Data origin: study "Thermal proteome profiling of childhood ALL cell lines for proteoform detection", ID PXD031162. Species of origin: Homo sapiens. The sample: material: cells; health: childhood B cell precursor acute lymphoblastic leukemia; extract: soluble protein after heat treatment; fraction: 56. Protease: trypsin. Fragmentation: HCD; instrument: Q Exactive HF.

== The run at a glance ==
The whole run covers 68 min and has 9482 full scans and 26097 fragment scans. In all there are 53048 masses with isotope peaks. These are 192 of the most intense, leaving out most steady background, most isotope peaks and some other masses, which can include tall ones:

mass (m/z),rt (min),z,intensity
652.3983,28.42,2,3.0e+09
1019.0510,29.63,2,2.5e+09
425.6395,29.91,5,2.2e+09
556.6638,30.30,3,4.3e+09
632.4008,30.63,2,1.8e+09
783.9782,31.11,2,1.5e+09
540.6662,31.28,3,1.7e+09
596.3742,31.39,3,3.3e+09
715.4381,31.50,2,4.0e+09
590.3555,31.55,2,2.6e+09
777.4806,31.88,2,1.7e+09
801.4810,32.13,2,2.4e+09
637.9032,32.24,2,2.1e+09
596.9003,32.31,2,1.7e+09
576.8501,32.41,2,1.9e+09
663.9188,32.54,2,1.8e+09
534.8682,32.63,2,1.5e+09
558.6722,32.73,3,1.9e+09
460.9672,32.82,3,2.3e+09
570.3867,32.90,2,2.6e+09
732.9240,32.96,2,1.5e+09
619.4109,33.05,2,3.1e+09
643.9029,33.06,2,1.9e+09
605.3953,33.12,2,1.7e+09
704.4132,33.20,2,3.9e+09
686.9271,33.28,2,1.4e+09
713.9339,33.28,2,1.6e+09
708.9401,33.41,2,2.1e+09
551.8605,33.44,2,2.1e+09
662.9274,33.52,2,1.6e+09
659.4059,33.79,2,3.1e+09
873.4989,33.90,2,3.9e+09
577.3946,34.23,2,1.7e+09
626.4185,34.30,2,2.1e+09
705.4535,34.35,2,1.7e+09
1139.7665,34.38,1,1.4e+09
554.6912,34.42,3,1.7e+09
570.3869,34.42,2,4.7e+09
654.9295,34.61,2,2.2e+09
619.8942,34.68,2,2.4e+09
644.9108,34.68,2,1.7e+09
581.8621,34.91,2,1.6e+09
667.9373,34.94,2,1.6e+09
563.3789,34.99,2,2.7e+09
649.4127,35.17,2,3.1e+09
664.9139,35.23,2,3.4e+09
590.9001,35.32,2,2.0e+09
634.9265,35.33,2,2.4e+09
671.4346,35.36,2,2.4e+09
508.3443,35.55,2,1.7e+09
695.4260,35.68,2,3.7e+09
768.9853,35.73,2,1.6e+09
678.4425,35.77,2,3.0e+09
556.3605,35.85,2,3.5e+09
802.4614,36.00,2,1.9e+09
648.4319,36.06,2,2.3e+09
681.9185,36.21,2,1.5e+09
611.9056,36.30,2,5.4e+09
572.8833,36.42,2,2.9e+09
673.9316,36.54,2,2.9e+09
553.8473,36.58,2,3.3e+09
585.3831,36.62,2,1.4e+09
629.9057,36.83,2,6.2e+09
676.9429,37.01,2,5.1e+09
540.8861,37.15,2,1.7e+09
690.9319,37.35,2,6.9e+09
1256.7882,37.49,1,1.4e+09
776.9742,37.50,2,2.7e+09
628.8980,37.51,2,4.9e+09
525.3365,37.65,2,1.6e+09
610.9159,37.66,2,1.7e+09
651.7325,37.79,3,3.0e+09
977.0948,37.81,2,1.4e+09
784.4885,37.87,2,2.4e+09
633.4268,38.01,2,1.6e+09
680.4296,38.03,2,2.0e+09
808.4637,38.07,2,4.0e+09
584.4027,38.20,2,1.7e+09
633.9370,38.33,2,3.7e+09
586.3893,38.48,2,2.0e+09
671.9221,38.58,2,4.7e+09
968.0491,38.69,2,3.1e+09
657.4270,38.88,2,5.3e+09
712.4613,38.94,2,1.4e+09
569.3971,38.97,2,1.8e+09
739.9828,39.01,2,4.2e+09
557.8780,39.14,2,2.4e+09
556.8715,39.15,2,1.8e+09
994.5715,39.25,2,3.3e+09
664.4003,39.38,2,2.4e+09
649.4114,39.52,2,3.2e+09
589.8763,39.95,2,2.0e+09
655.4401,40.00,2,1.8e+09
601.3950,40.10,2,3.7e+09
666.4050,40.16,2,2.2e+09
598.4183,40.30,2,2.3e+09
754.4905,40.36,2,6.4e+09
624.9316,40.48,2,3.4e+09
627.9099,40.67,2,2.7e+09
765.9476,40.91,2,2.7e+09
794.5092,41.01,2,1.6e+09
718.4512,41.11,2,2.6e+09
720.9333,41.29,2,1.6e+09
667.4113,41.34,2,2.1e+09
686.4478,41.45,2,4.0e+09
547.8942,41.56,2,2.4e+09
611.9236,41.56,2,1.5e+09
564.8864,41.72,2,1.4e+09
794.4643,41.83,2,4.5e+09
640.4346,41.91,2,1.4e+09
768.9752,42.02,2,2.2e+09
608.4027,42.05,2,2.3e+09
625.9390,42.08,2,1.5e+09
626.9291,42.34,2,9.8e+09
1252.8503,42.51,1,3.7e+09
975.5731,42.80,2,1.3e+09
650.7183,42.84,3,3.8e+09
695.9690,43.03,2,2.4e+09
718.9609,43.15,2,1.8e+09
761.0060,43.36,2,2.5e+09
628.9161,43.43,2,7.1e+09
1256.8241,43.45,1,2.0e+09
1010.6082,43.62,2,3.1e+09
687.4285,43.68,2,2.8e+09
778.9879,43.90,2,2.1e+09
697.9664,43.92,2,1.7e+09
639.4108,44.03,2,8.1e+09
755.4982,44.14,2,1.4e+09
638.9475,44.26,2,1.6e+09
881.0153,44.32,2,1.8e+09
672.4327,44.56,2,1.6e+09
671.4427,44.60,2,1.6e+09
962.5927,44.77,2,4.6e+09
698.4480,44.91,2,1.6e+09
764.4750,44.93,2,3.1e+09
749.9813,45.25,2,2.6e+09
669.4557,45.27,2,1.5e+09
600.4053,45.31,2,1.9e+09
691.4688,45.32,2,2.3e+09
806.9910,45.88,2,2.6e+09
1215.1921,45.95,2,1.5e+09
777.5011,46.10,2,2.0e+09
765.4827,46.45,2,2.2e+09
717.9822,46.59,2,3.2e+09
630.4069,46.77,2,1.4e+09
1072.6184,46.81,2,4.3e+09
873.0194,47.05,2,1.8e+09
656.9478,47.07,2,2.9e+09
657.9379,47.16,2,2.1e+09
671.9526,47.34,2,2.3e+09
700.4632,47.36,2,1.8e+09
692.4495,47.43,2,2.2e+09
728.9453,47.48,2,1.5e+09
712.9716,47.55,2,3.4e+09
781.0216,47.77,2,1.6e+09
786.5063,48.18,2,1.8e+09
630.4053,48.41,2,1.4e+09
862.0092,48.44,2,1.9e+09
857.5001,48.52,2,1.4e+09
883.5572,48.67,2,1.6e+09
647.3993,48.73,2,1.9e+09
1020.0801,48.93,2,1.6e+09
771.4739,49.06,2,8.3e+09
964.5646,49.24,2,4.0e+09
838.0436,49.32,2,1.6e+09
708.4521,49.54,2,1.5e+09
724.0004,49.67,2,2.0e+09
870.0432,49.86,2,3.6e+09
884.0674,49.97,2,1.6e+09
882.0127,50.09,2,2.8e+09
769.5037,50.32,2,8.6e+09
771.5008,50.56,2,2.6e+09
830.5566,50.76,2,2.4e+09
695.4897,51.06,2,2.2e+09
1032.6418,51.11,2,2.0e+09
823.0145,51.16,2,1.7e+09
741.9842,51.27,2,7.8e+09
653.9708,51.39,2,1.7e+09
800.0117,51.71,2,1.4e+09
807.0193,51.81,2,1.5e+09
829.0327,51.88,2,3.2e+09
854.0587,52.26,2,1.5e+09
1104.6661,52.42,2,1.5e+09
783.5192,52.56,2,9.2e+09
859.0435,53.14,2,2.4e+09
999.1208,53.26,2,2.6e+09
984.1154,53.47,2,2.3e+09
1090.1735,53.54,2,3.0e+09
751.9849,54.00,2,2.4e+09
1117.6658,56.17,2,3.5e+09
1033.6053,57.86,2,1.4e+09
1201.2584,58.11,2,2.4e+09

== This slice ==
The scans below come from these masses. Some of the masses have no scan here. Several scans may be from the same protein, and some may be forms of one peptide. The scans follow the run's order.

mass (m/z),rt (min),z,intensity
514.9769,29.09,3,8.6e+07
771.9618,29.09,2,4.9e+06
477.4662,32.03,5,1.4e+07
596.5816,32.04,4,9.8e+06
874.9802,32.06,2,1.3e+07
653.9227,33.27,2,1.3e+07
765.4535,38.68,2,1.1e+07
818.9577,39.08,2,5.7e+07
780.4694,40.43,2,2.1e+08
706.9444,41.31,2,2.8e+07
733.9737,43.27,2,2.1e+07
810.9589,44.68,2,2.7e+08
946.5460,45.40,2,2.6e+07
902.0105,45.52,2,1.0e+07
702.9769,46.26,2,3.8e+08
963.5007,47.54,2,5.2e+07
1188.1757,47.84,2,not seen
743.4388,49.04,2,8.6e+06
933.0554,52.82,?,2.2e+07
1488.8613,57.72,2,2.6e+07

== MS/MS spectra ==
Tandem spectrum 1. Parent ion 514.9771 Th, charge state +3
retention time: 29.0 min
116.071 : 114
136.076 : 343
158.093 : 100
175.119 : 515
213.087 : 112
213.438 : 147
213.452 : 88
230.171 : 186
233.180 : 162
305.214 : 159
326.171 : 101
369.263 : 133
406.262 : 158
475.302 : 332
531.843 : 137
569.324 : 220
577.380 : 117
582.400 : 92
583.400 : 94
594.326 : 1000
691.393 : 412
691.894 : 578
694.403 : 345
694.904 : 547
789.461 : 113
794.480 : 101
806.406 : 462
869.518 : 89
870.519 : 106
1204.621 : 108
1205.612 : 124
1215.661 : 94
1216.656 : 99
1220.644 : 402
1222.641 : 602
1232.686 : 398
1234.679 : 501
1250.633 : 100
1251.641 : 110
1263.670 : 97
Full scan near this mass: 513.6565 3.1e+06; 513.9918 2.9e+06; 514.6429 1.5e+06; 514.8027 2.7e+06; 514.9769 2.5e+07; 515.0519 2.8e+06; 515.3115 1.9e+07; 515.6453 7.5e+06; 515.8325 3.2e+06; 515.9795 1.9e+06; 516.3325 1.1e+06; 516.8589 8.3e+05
Ranking: {"[TMTpro]-K[TMTpro]PDIYE[Methyl]R": "85%", "something else": "15%"}
Ions assigned:
136.08: imm Y
158.09: y1-NH3+
175.12: y1+
305.21: tag ion
326.17: int(PDI)
369.26: b1++
475.30: b3++
531.84: b4++
594.33: y4+
806.41: y6+

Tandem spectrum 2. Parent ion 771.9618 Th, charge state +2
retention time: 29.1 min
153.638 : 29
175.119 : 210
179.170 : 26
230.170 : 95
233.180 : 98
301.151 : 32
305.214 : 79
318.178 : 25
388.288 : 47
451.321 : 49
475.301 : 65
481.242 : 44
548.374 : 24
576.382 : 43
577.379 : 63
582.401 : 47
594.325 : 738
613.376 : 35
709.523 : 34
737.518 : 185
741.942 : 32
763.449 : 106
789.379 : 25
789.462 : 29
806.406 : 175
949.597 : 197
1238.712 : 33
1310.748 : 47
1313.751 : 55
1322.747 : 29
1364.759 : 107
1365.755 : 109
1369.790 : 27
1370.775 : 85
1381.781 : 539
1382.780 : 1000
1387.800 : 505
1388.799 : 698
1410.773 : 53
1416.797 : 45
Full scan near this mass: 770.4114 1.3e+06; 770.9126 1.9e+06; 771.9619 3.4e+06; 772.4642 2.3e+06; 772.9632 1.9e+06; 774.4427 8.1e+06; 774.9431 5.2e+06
Same neutral mass as scan 1, in a different charge state and at about the same time. The peaks in common include scan 1's y1+, y4+ and y6+.
Ranking: {"[TMTpro]-K[TMTpro]PDIYE[Methyl]R": "90%"}
Ions assigned:
175.12: y1+
301.15: y2-NH3+
305.21: tag ion
318.18: y2+
481.24: y3+
594.33: y4+
613.38: b5++
709.52: a1+
737.52: b1+
763.45: precursor-NH3++
789.38: y6-NH3+
806.41: y6+
949.60: b3+

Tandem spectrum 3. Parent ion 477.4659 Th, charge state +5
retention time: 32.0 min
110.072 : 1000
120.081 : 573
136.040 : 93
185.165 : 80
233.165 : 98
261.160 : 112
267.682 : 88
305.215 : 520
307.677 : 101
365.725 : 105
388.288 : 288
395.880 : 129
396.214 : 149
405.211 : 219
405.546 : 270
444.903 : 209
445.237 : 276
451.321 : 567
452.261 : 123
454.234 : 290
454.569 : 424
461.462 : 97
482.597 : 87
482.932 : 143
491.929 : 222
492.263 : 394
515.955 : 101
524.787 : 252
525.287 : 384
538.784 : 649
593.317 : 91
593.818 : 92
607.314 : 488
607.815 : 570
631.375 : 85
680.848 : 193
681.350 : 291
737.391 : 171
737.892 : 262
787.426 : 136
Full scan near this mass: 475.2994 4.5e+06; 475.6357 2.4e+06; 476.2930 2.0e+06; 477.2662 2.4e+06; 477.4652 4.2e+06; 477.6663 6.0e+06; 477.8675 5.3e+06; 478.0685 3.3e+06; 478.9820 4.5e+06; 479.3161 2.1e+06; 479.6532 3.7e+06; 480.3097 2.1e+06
Ranking: {"[TMTpro]-YREWHHFLVVNM[Oxidation]K[TMTpro]": "90%"}
Ions assigned:
110.07: imm H
120.08: imm F
233.17: int(FL-CO)
261.16: int(FL)
305.22: tag ion
405.21: b6+++
405.55: b6+++ isotope
451.32: y1+
454.23: b7+++
454.57: b7+++ isotope
491.93: b8+++
492.26: b8+++ isotope
538.78: b5++
607.31: b6++
607.82: b6++ isotope
680.85: b7++
681.35: b7++ isotope
737.39: b8++
737.89: b8++ isotope

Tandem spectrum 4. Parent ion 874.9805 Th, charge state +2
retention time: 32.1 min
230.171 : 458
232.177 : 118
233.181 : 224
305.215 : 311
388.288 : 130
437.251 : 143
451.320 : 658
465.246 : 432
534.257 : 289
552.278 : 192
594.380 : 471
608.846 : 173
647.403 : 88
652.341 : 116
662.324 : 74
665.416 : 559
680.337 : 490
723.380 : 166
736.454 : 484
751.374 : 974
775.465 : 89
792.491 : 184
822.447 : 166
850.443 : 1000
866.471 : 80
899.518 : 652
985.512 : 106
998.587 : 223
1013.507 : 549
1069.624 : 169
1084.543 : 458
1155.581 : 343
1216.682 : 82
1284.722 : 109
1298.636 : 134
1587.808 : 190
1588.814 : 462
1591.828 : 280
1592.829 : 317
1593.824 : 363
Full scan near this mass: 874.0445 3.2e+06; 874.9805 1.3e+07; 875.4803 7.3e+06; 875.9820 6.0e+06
Ranking: {"[TMTpro]-C[Carbamidomethyl]SQAVYAAE[Methyl]K[TMTpro]": "90%"}
Ions assigned:
305.22: tag ion
437.25: a1+
451.32: y1+
465.25: b1+
552.28: b2+
594.38: y2+
647.40: y3-H2O+
652.34: a3+
662.32: b3-H2O+
665.42: y3+
680.34: b3+
723.38: a4+
736.45: y4+
751.37: b4+
822.45: a5+
850.44: b5+
866.47: precursor-NH3++
899.52: y5+
985.51: a6+
998.59: y6+
1013.51: b6+
1069.62: y7+
1084.54: b7+
1155.58: b8+
1284.72: y9+
1298.64: b9+

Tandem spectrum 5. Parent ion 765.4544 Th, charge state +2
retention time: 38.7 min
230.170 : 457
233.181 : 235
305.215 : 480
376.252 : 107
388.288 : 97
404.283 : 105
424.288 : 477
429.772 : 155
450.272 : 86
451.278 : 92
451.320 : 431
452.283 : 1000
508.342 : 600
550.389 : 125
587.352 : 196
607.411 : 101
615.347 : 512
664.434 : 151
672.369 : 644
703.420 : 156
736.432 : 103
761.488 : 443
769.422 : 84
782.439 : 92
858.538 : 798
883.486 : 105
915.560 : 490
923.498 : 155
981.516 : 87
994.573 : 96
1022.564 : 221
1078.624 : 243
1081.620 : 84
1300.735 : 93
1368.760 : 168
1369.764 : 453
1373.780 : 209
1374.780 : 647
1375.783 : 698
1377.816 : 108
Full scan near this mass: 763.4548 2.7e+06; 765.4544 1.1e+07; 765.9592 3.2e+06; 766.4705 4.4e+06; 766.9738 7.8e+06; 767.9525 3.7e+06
Ranking: {"[TMTpro]-FYGPPGVGK[TMTpro]": "99%"}
Ions assigned:
305.22: tag ion
424.29: a1+
429.77: y6++
451.32: y1+
452.28: b1+
508.34: y2+
587.35: a2+
607.41: y3+
615.35: b2+
664.43: y4+
672.37: b3+
761.49: y5+
769.42: b4+
858.54: y6+
915.56: y7+
923.50: b6+
994.57: a7+
1022.56: b7+
1078.62: y8+

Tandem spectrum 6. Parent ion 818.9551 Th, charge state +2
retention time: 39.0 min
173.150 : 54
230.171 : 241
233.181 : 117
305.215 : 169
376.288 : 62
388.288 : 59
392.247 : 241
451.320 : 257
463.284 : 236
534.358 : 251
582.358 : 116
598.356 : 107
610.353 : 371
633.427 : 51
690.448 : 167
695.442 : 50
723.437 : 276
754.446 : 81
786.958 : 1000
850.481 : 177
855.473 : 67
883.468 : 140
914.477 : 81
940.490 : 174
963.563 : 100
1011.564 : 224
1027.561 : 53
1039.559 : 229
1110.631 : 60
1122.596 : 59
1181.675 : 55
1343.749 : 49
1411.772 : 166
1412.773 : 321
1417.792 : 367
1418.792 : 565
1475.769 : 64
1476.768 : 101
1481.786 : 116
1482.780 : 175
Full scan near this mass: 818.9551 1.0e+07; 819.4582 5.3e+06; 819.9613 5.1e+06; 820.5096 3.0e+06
Ranking: {"[TMTpro]-SAFLC[Carbamidomethyl]GVM[Oxidation]K[TMTpro]": "99%"}
Ions assigned:
305.22: tag ion
392.25: b1+
451.32: y1+
463.28: b2+
534.36: y2-CH4SO+
582.36: a3+
598.36: y2+
610.35: b3+
633.43: y3-CH4SO+
690.45: y4-CH4SO+
695.44: a4+
723.44: b4+
754.45: y4+
786.96: precursor-CH4SO++
850.48: y5-CH4SO+
855.47: a5+
883.47: b5+
914.48: y5+
940.49: b6+
963.56: y6-CH4SO+
1011.56: a7+
1027.56: y6+
1039.56: b7+
1110.63: y7-CH4SO+
1122.60: b8-CH4SO+
1181.68: y8-CH4SO+

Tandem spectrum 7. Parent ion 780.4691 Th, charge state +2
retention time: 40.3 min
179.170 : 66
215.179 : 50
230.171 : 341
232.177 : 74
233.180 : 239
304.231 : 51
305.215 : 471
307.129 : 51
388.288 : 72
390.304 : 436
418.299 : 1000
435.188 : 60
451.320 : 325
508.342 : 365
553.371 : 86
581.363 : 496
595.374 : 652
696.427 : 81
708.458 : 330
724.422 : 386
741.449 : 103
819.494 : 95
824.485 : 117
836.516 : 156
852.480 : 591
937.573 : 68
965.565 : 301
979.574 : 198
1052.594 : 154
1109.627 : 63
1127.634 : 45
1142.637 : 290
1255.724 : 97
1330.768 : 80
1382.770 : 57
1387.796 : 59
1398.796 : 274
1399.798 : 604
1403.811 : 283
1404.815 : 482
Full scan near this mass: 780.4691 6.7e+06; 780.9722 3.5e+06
Ranking: {"[TMTpro]-LYE[Methyl]QLSGK[TMTpro]": "90%"}
Ions assigned:
305.22: tag ion
307.13: int(YE[Methyl])
390.30: a1+
418.30: b1+
435.19: int(YE[Methyl]Q)
451.32: y1+
508.34: y2+
553.37: a2+
581.36: b2+
595.37: y3+
696.43: a3+
708.46: y4+
724.42: b3+
819.49: y5-NH3+
824.49: a4+
836.52: y5+
852.48: b4+
937.57: a5+
965.57: b5+
979.57: y6+
1052.59: b6+
1109.63: b7+
1142.64: y7+

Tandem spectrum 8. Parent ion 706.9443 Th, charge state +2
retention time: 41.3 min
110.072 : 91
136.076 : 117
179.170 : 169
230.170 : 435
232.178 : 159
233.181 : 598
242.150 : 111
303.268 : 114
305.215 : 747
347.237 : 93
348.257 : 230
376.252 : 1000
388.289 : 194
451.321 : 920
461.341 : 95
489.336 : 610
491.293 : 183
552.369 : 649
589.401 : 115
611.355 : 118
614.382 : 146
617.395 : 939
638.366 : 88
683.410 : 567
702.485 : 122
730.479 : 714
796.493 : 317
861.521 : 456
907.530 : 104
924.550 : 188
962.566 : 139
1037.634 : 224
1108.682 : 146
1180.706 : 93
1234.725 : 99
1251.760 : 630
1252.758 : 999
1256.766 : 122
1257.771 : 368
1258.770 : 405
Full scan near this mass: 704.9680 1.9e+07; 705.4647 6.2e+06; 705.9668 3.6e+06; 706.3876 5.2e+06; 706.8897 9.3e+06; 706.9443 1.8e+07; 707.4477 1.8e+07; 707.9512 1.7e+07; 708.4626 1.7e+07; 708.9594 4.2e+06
Ranking: {"[TMTpro]-ALQLMTK[TMTpro]": "99%"}
Ions assigned:
242.15: int(LQ)
305.22: tag ion
348.26: a1+
376.25: b1+
451.32: y1+
461.34: a2+
489.34: b2+
552.37: y2+
589.40: a3+
617.40: b3+
683.41: y3+
702.49: a4+
730.48: b4+
796.49: y4+
861.52: b5+
907.53: y5-NH3+
924.55: y5+
962.57: b6+
1037.63: y6+

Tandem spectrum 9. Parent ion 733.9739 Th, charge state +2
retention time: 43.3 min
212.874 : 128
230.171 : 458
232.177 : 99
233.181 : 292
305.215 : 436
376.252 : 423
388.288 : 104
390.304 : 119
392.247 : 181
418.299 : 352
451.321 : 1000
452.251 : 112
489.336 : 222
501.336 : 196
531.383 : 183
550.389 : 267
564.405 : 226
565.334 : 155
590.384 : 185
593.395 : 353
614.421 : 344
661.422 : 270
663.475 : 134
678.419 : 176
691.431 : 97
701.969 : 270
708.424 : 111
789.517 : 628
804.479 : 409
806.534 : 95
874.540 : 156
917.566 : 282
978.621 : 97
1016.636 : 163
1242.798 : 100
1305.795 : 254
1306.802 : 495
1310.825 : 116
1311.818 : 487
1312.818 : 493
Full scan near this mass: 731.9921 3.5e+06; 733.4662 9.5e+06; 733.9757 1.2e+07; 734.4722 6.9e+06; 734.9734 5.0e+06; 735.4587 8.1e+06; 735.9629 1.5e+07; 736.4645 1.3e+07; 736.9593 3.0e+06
Ranking: {"[TMTpro]-ALTAE[Methyl]IVK[TMTpro]": "90%"}
Ions assigned:
305.22: tag ion
376.25: b1+
451.32: y1+
489.34: b2+
550.39: y2+
590.38: b3+
661.42: b4+
663.48: y3+
804.48: b5+
806.53: y4+
917.57: b6+
978.62: y6+
1016.64: b7+

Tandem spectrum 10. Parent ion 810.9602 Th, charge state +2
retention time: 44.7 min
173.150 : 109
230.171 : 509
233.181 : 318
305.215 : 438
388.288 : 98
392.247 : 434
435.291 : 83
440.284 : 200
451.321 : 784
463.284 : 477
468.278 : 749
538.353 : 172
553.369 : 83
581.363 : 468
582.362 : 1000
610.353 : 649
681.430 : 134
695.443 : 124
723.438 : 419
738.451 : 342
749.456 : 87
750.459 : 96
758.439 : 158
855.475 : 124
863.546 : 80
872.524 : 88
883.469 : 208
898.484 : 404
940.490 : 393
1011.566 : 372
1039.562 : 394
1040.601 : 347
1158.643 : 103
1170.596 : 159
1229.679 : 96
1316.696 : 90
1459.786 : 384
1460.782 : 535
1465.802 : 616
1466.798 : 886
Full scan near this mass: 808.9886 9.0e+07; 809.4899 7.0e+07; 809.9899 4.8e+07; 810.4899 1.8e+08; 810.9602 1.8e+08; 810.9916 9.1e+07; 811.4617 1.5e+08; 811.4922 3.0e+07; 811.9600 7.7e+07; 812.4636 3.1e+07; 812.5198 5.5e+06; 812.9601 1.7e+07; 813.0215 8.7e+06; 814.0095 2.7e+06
Relative to scan 6, this peptide measures about 15.99 Da lighter. Recurring here: scan 6's b1+, b2+, b3+, b4+, b5+, b6+, b7+ and y1+. Moved by the same mass: that scan's y2+ to 582.36, y4+ to 738.45, y5+ to 898.48, y6+ to 1011.57.
Ranking: {"[TMTpro]-SAFLC[Carbamidomethyl]GVMK[TMTpro]": "99%"}
Ions assigned:
305.22: tag ion
392.25: b1+
435.29: a2+
451.32: y1+
463.28: b2+
582.36: y2+
610.35: b3+
681.43: y3+
695.44: a4+
723.44: b4+
738.45: y4+
855.48: a5+
883.47: b5+
898.48: y5+
940.49: b6+
1011.57: y6+
1039.56: b7+
1158.64: y7+
1170.60: b8+
1229.68: y8+

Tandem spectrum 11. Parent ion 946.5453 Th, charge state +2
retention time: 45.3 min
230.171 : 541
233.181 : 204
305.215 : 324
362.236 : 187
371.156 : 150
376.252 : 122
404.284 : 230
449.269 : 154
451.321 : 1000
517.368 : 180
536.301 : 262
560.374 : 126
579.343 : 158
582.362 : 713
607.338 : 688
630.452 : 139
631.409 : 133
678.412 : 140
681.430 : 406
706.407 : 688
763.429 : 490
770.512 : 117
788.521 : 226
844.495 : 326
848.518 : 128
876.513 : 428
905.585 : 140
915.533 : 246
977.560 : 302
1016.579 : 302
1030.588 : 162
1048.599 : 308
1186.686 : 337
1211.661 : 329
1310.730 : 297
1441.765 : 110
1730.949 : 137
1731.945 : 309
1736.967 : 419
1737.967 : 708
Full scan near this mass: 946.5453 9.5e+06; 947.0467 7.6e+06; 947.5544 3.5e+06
Ranking: {"[TMTpro]-GSSAVGLTAYVMK[TMTpro]": "99%"}
Ions assigned:
305.22: tag ion
362.24: b1+
449.27: b2+
451.32: y1+
536.30: b3+
579.34: a4+
582.36: y2+
607.34: b4+
678.41: a5+
681.43: y3+
706.41: b5+
763.43: b6+
844.50: y4+
848.52: a7+
876.51: b7+
915.53: y5+
977.56: b8+
1016.58: y6+
1030.59: b9-H2O+
1048.60: b9+
1186.69: y8+
1211.66: b10+
1310.73: b11+
1441.77: b12+

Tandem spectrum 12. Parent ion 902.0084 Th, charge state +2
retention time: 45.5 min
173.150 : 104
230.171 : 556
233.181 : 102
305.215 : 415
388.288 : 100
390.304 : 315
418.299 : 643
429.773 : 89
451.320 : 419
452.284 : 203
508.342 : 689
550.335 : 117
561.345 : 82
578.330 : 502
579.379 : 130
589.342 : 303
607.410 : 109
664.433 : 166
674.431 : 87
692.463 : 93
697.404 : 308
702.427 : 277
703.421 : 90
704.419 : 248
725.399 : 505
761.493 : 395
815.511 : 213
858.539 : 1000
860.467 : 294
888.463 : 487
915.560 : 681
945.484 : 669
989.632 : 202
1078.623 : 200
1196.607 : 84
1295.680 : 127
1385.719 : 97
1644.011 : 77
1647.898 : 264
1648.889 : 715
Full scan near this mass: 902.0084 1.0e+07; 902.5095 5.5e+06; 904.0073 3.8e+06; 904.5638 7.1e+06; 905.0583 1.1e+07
Compared with scan 5, this peptide measures about 273.11 Da heavier. Shared peaks include that scan's y1+, y2+, y3+, y4+, y6+, y6++, y7+ and y8+. Moved by the same mass: scan 5's b1+ to 725.40 (b3+ here), b2+ to 888.46 (b4+ here), b3+ to 945.48 (b5+ here), b6+ to 1196.61 (b8+ here), b7+ to 1295.68 (b9+ here).
Ranking: {"[TMTpro]-LC[Carbamidomethyl]FYGPPGVGK[TMTpro]": "99%"}
Ions assigned:
305.22: tag ion
390.30: a1+
418.30: b1+
429.77: y6++
451.32: y1+
508.34: y2+
550.34: a2+
578.33: b2+
607.41: y3+
664.43: y4+
697.40: a3+
725.40: b3+
858.54: y6+
860.47: a4+
888.46: b4+
915.56: y7+
945.48: b5+
1078.62: y8+
1196.61: b8+
1295.68: b9+
1385.72: y10+

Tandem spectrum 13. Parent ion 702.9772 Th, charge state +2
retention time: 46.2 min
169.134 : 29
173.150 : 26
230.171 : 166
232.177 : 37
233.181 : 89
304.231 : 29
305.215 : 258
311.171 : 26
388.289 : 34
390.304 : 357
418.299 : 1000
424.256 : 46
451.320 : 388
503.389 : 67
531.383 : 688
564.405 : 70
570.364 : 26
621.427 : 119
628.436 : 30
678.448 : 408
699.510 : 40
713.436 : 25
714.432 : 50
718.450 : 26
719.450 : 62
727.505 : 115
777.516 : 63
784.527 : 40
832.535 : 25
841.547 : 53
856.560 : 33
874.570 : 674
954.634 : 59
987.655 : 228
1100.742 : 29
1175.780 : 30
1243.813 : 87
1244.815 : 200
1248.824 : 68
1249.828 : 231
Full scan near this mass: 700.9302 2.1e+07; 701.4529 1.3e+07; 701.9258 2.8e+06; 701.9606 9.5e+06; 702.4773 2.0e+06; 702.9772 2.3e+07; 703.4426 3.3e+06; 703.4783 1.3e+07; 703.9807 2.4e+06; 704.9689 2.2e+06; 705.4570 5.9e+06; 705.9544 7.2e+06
Ranking: {"[TMTpro]-ILPVGGIK[TMTpro]": "99%"}
Ions assigned:
305.22: tag ion
311.17: int(PVGG)
390.30: a1+
418.30: b1+
424.26: int(PVGGI)
451.32: y1+
503.39: a2+
531.38: b2+
564.41: y2+
621.43: y3+
628.44: b3+
678.45: y4+
699.51: a4+
727.51: b4+
777.52: y5+
784.53: b5+
841.55: b6+
874.57: y6+
954.63: b7+
987.66: y7+

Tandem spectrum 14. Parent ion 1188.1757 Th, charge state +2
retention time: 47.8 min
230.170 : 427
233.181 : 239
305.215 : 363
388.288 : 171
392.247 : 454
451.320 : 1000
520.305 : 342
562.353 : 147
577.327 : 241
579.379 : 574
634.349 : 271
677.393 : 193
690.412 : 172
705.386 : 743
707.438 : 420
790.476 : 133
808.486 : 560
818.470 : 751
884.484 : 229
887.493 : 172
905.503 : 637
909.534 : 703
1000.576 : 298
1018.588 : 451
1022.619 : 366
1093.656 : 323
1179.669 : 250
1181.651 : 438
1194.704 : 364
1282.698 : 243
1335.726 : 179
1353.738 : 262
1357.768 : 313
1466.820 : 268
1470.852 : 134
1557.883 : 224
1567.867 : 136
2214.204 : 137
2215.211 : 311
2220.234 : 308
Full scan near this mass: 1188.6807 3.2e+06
Ranking: {"[TMTpro]-SQGGALSLYTALTTQQK[TMTpro]": "99%"}
Ions assigned:
305.22: tag ion
392.25: b1+
451.32: y1+
520.31: b2+
562.35: y2-NH3+
577.33: b3+
579.38: y2+
634.35: b4+
677.39: a5+
690.41: y3-NH3+
705.39: b5+
707.44: y3+
790.48: y4-H2O+
808.49: y4+
818.47: b6+
887.49: b7-H2O+
905.50: b7+
909.53: y5+
1000.58: b8-H2O+
1018.59: b8+
1022.62: y6+
1093.66: y7+
1179.67: precursor-NH3++
1181.65: b9+
1194.70: y8+
1282.70: b10+
1335.73: b11-H2O+
1353.74: b11+
1357.77: y9+
1466.82: b12+
1470.85: y10+
1557.88: y11+
1567.87: b13+

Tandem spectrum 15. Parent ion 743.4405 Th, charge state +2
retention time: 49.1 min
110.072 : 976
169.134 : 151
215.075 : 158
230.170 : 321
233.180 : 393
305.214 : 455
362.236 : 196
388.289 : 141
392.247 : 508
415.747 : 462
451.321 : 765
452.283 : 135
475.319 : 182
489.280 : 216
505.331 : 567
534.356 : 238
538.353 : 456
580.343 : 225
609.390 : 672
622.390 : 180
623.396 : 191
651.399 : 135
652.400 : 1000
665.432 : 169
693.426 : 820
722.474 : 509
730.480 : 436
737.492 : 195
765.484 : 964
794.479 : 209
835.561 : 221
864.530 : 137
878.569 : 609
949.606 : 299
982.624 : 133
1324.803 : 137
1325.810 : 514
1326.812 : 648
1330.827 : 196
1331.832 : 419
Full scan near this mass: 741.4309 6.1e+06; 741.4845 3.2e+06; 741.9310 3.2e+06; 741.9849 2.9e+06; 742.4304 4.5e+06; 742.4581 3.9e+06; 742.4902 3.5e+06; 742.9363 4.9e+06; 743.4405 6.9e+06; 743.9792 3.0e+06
Ranking: none found

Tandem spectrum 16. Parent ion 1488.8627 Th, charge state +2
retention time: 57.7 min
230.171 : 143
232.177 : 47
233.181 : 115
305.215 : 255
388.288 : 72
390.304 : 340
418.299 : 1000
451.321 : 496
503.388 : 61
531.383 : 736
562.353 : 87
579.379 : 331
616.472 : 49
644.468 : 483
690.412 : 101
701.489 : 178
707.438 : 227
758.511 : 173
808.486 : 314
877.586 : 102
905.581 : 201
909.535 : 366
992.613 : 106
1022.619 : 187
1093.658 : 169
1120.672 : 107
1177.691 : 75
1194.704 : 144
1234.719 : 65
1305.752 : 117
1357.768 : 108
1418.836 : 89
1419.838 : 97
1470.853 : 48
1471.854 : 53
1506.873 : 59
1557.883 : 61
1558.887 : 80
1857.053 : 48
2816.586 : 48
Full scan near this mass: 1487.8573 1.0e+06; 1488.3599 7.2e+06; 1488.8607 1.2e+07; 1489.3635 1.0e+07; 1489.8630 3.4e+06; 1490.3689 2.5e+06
Ranking: {"[TMTpro]-IILGGFSQGGALSLYTALTTQQK[TMTpro] picked at isotope +1": "99%"}
Ions assigned:
305.22: tag ion
390.30: a1+
418.30: b1+
451.32: y1+
503.39: a2+
531.38: b2+
562.35: y2-NH3+
579.38: y2+
616.47: a3+
644.47: b3+
690.41: y3-NH3+
701.49: b4+
707.44: y3+
758.51: b5+
808.49: y4+
877.59: a6+
905.58: b6+
909.54: y5+
992.61: b7+
1022.62: y6+
1093.66: y7+
1120.67: b8+
1177.69: b9+
1194.70: y8+
1234.72: b10+
1305.75: b11+
1357.77: y9+
1418.84: b12+
1419.84: b12+ isotope
1470.85: y10+
1471.85: y10+ isotope
1557.88: y11+
1558.89: y11+ isotope

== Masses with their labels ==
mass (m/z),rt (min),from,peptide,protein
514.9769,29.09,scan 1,[TMTpro]-K[TMTpro]PDIYE[Methyl]R,MCM4
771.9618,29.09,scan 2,[TMTpro]-K[TMTpro]PDIYE[Methyl]R,MCM4
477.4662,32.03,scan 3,[TMTpro]-YREWHHFLVVNM[Oxidation]K[TMTpro],PEBP1
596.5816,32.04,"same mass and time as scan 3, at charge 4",[TMTpro]-YREWHHFLVVNM[Oxidation]K[TMTpro],PEBP1
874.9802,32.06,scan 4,[TMTpro]-C[Carbamidomethyl]SQAVYAAE[Methyl]K[TMTpro],CSRP1
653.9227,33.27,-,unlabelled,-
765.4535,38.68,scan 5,[TMTpro]-FYGPPGVGK[TMTpro],LONP1
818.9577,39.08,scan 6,[TMTpro]-SAFLC[Carbamidomethyl]GVM[Oxidation]K[TMTpro],SYNCRIP (or a close relative)
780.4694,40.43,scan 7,[TMTpro]-LYE[Methyl]QLSGK[TMTpro],PEBP1
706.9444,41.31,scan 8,[TMTpro]-ALQLMTK[TMTpro],THG1L
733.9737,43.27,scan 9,[TMTpro]-ALTAE[Methyl]IVK[TMTpro],LONP1
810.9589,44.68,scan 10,[TMTpro]-SAFLC[Carbamidomethyl]GVMK[TMTpro],SYNCRIP (or a close relative)
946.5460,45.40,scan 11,[TMTpro]-GSSAVGLTAYVMK[TMTpro],MCM4
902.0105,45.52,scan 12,[TMTpro]-LC[Carbamidomethyl]FYGPPGVGK[TMTpro],LONP1
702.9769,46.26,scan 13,[TMTpro]-ILPVGGIK[TMTpro],LONP1
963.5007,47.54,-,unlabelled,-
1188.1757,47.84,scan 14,[TMTpro]-SQGGALSLYTALTTQQK[TMTpro],LYPLA1
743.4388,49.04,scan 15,unlabelled,-
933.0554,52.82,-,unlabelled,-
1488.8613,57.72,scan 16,[TMTpro]-IILGGFSQGGALSLYTALTTQQK[TMTpro] picked at isotope +1,LYPLA1

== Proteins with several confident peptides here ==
- Scans 1, 2 and 11: 2 peptides of DNA replication licensing factor MCM4 (MCM4, P33991). These scans cover residues 455-461 and 537-549 of its 863 residues.
- Scans 3 and 7: 2 peptides of Phosphatidylethanolamine-binding protein 1 (PEBP1, P30086). These scans cover residues 81-93 and 180-187 of its 187 residues.
- Scans 5, 9, 12 and 13: 4 peptides of Lon protease homolog, mitochondrial (LONP1, P36776). These scans cover residues 291-298, 519-529 and 889-896 of its 959 residues.
- Scans 14 and 16: 2 peptides of Acyl-protein thioesterase 1 (LYPLA1, O75608). These scans cover residues 113-135 of its 230 residues.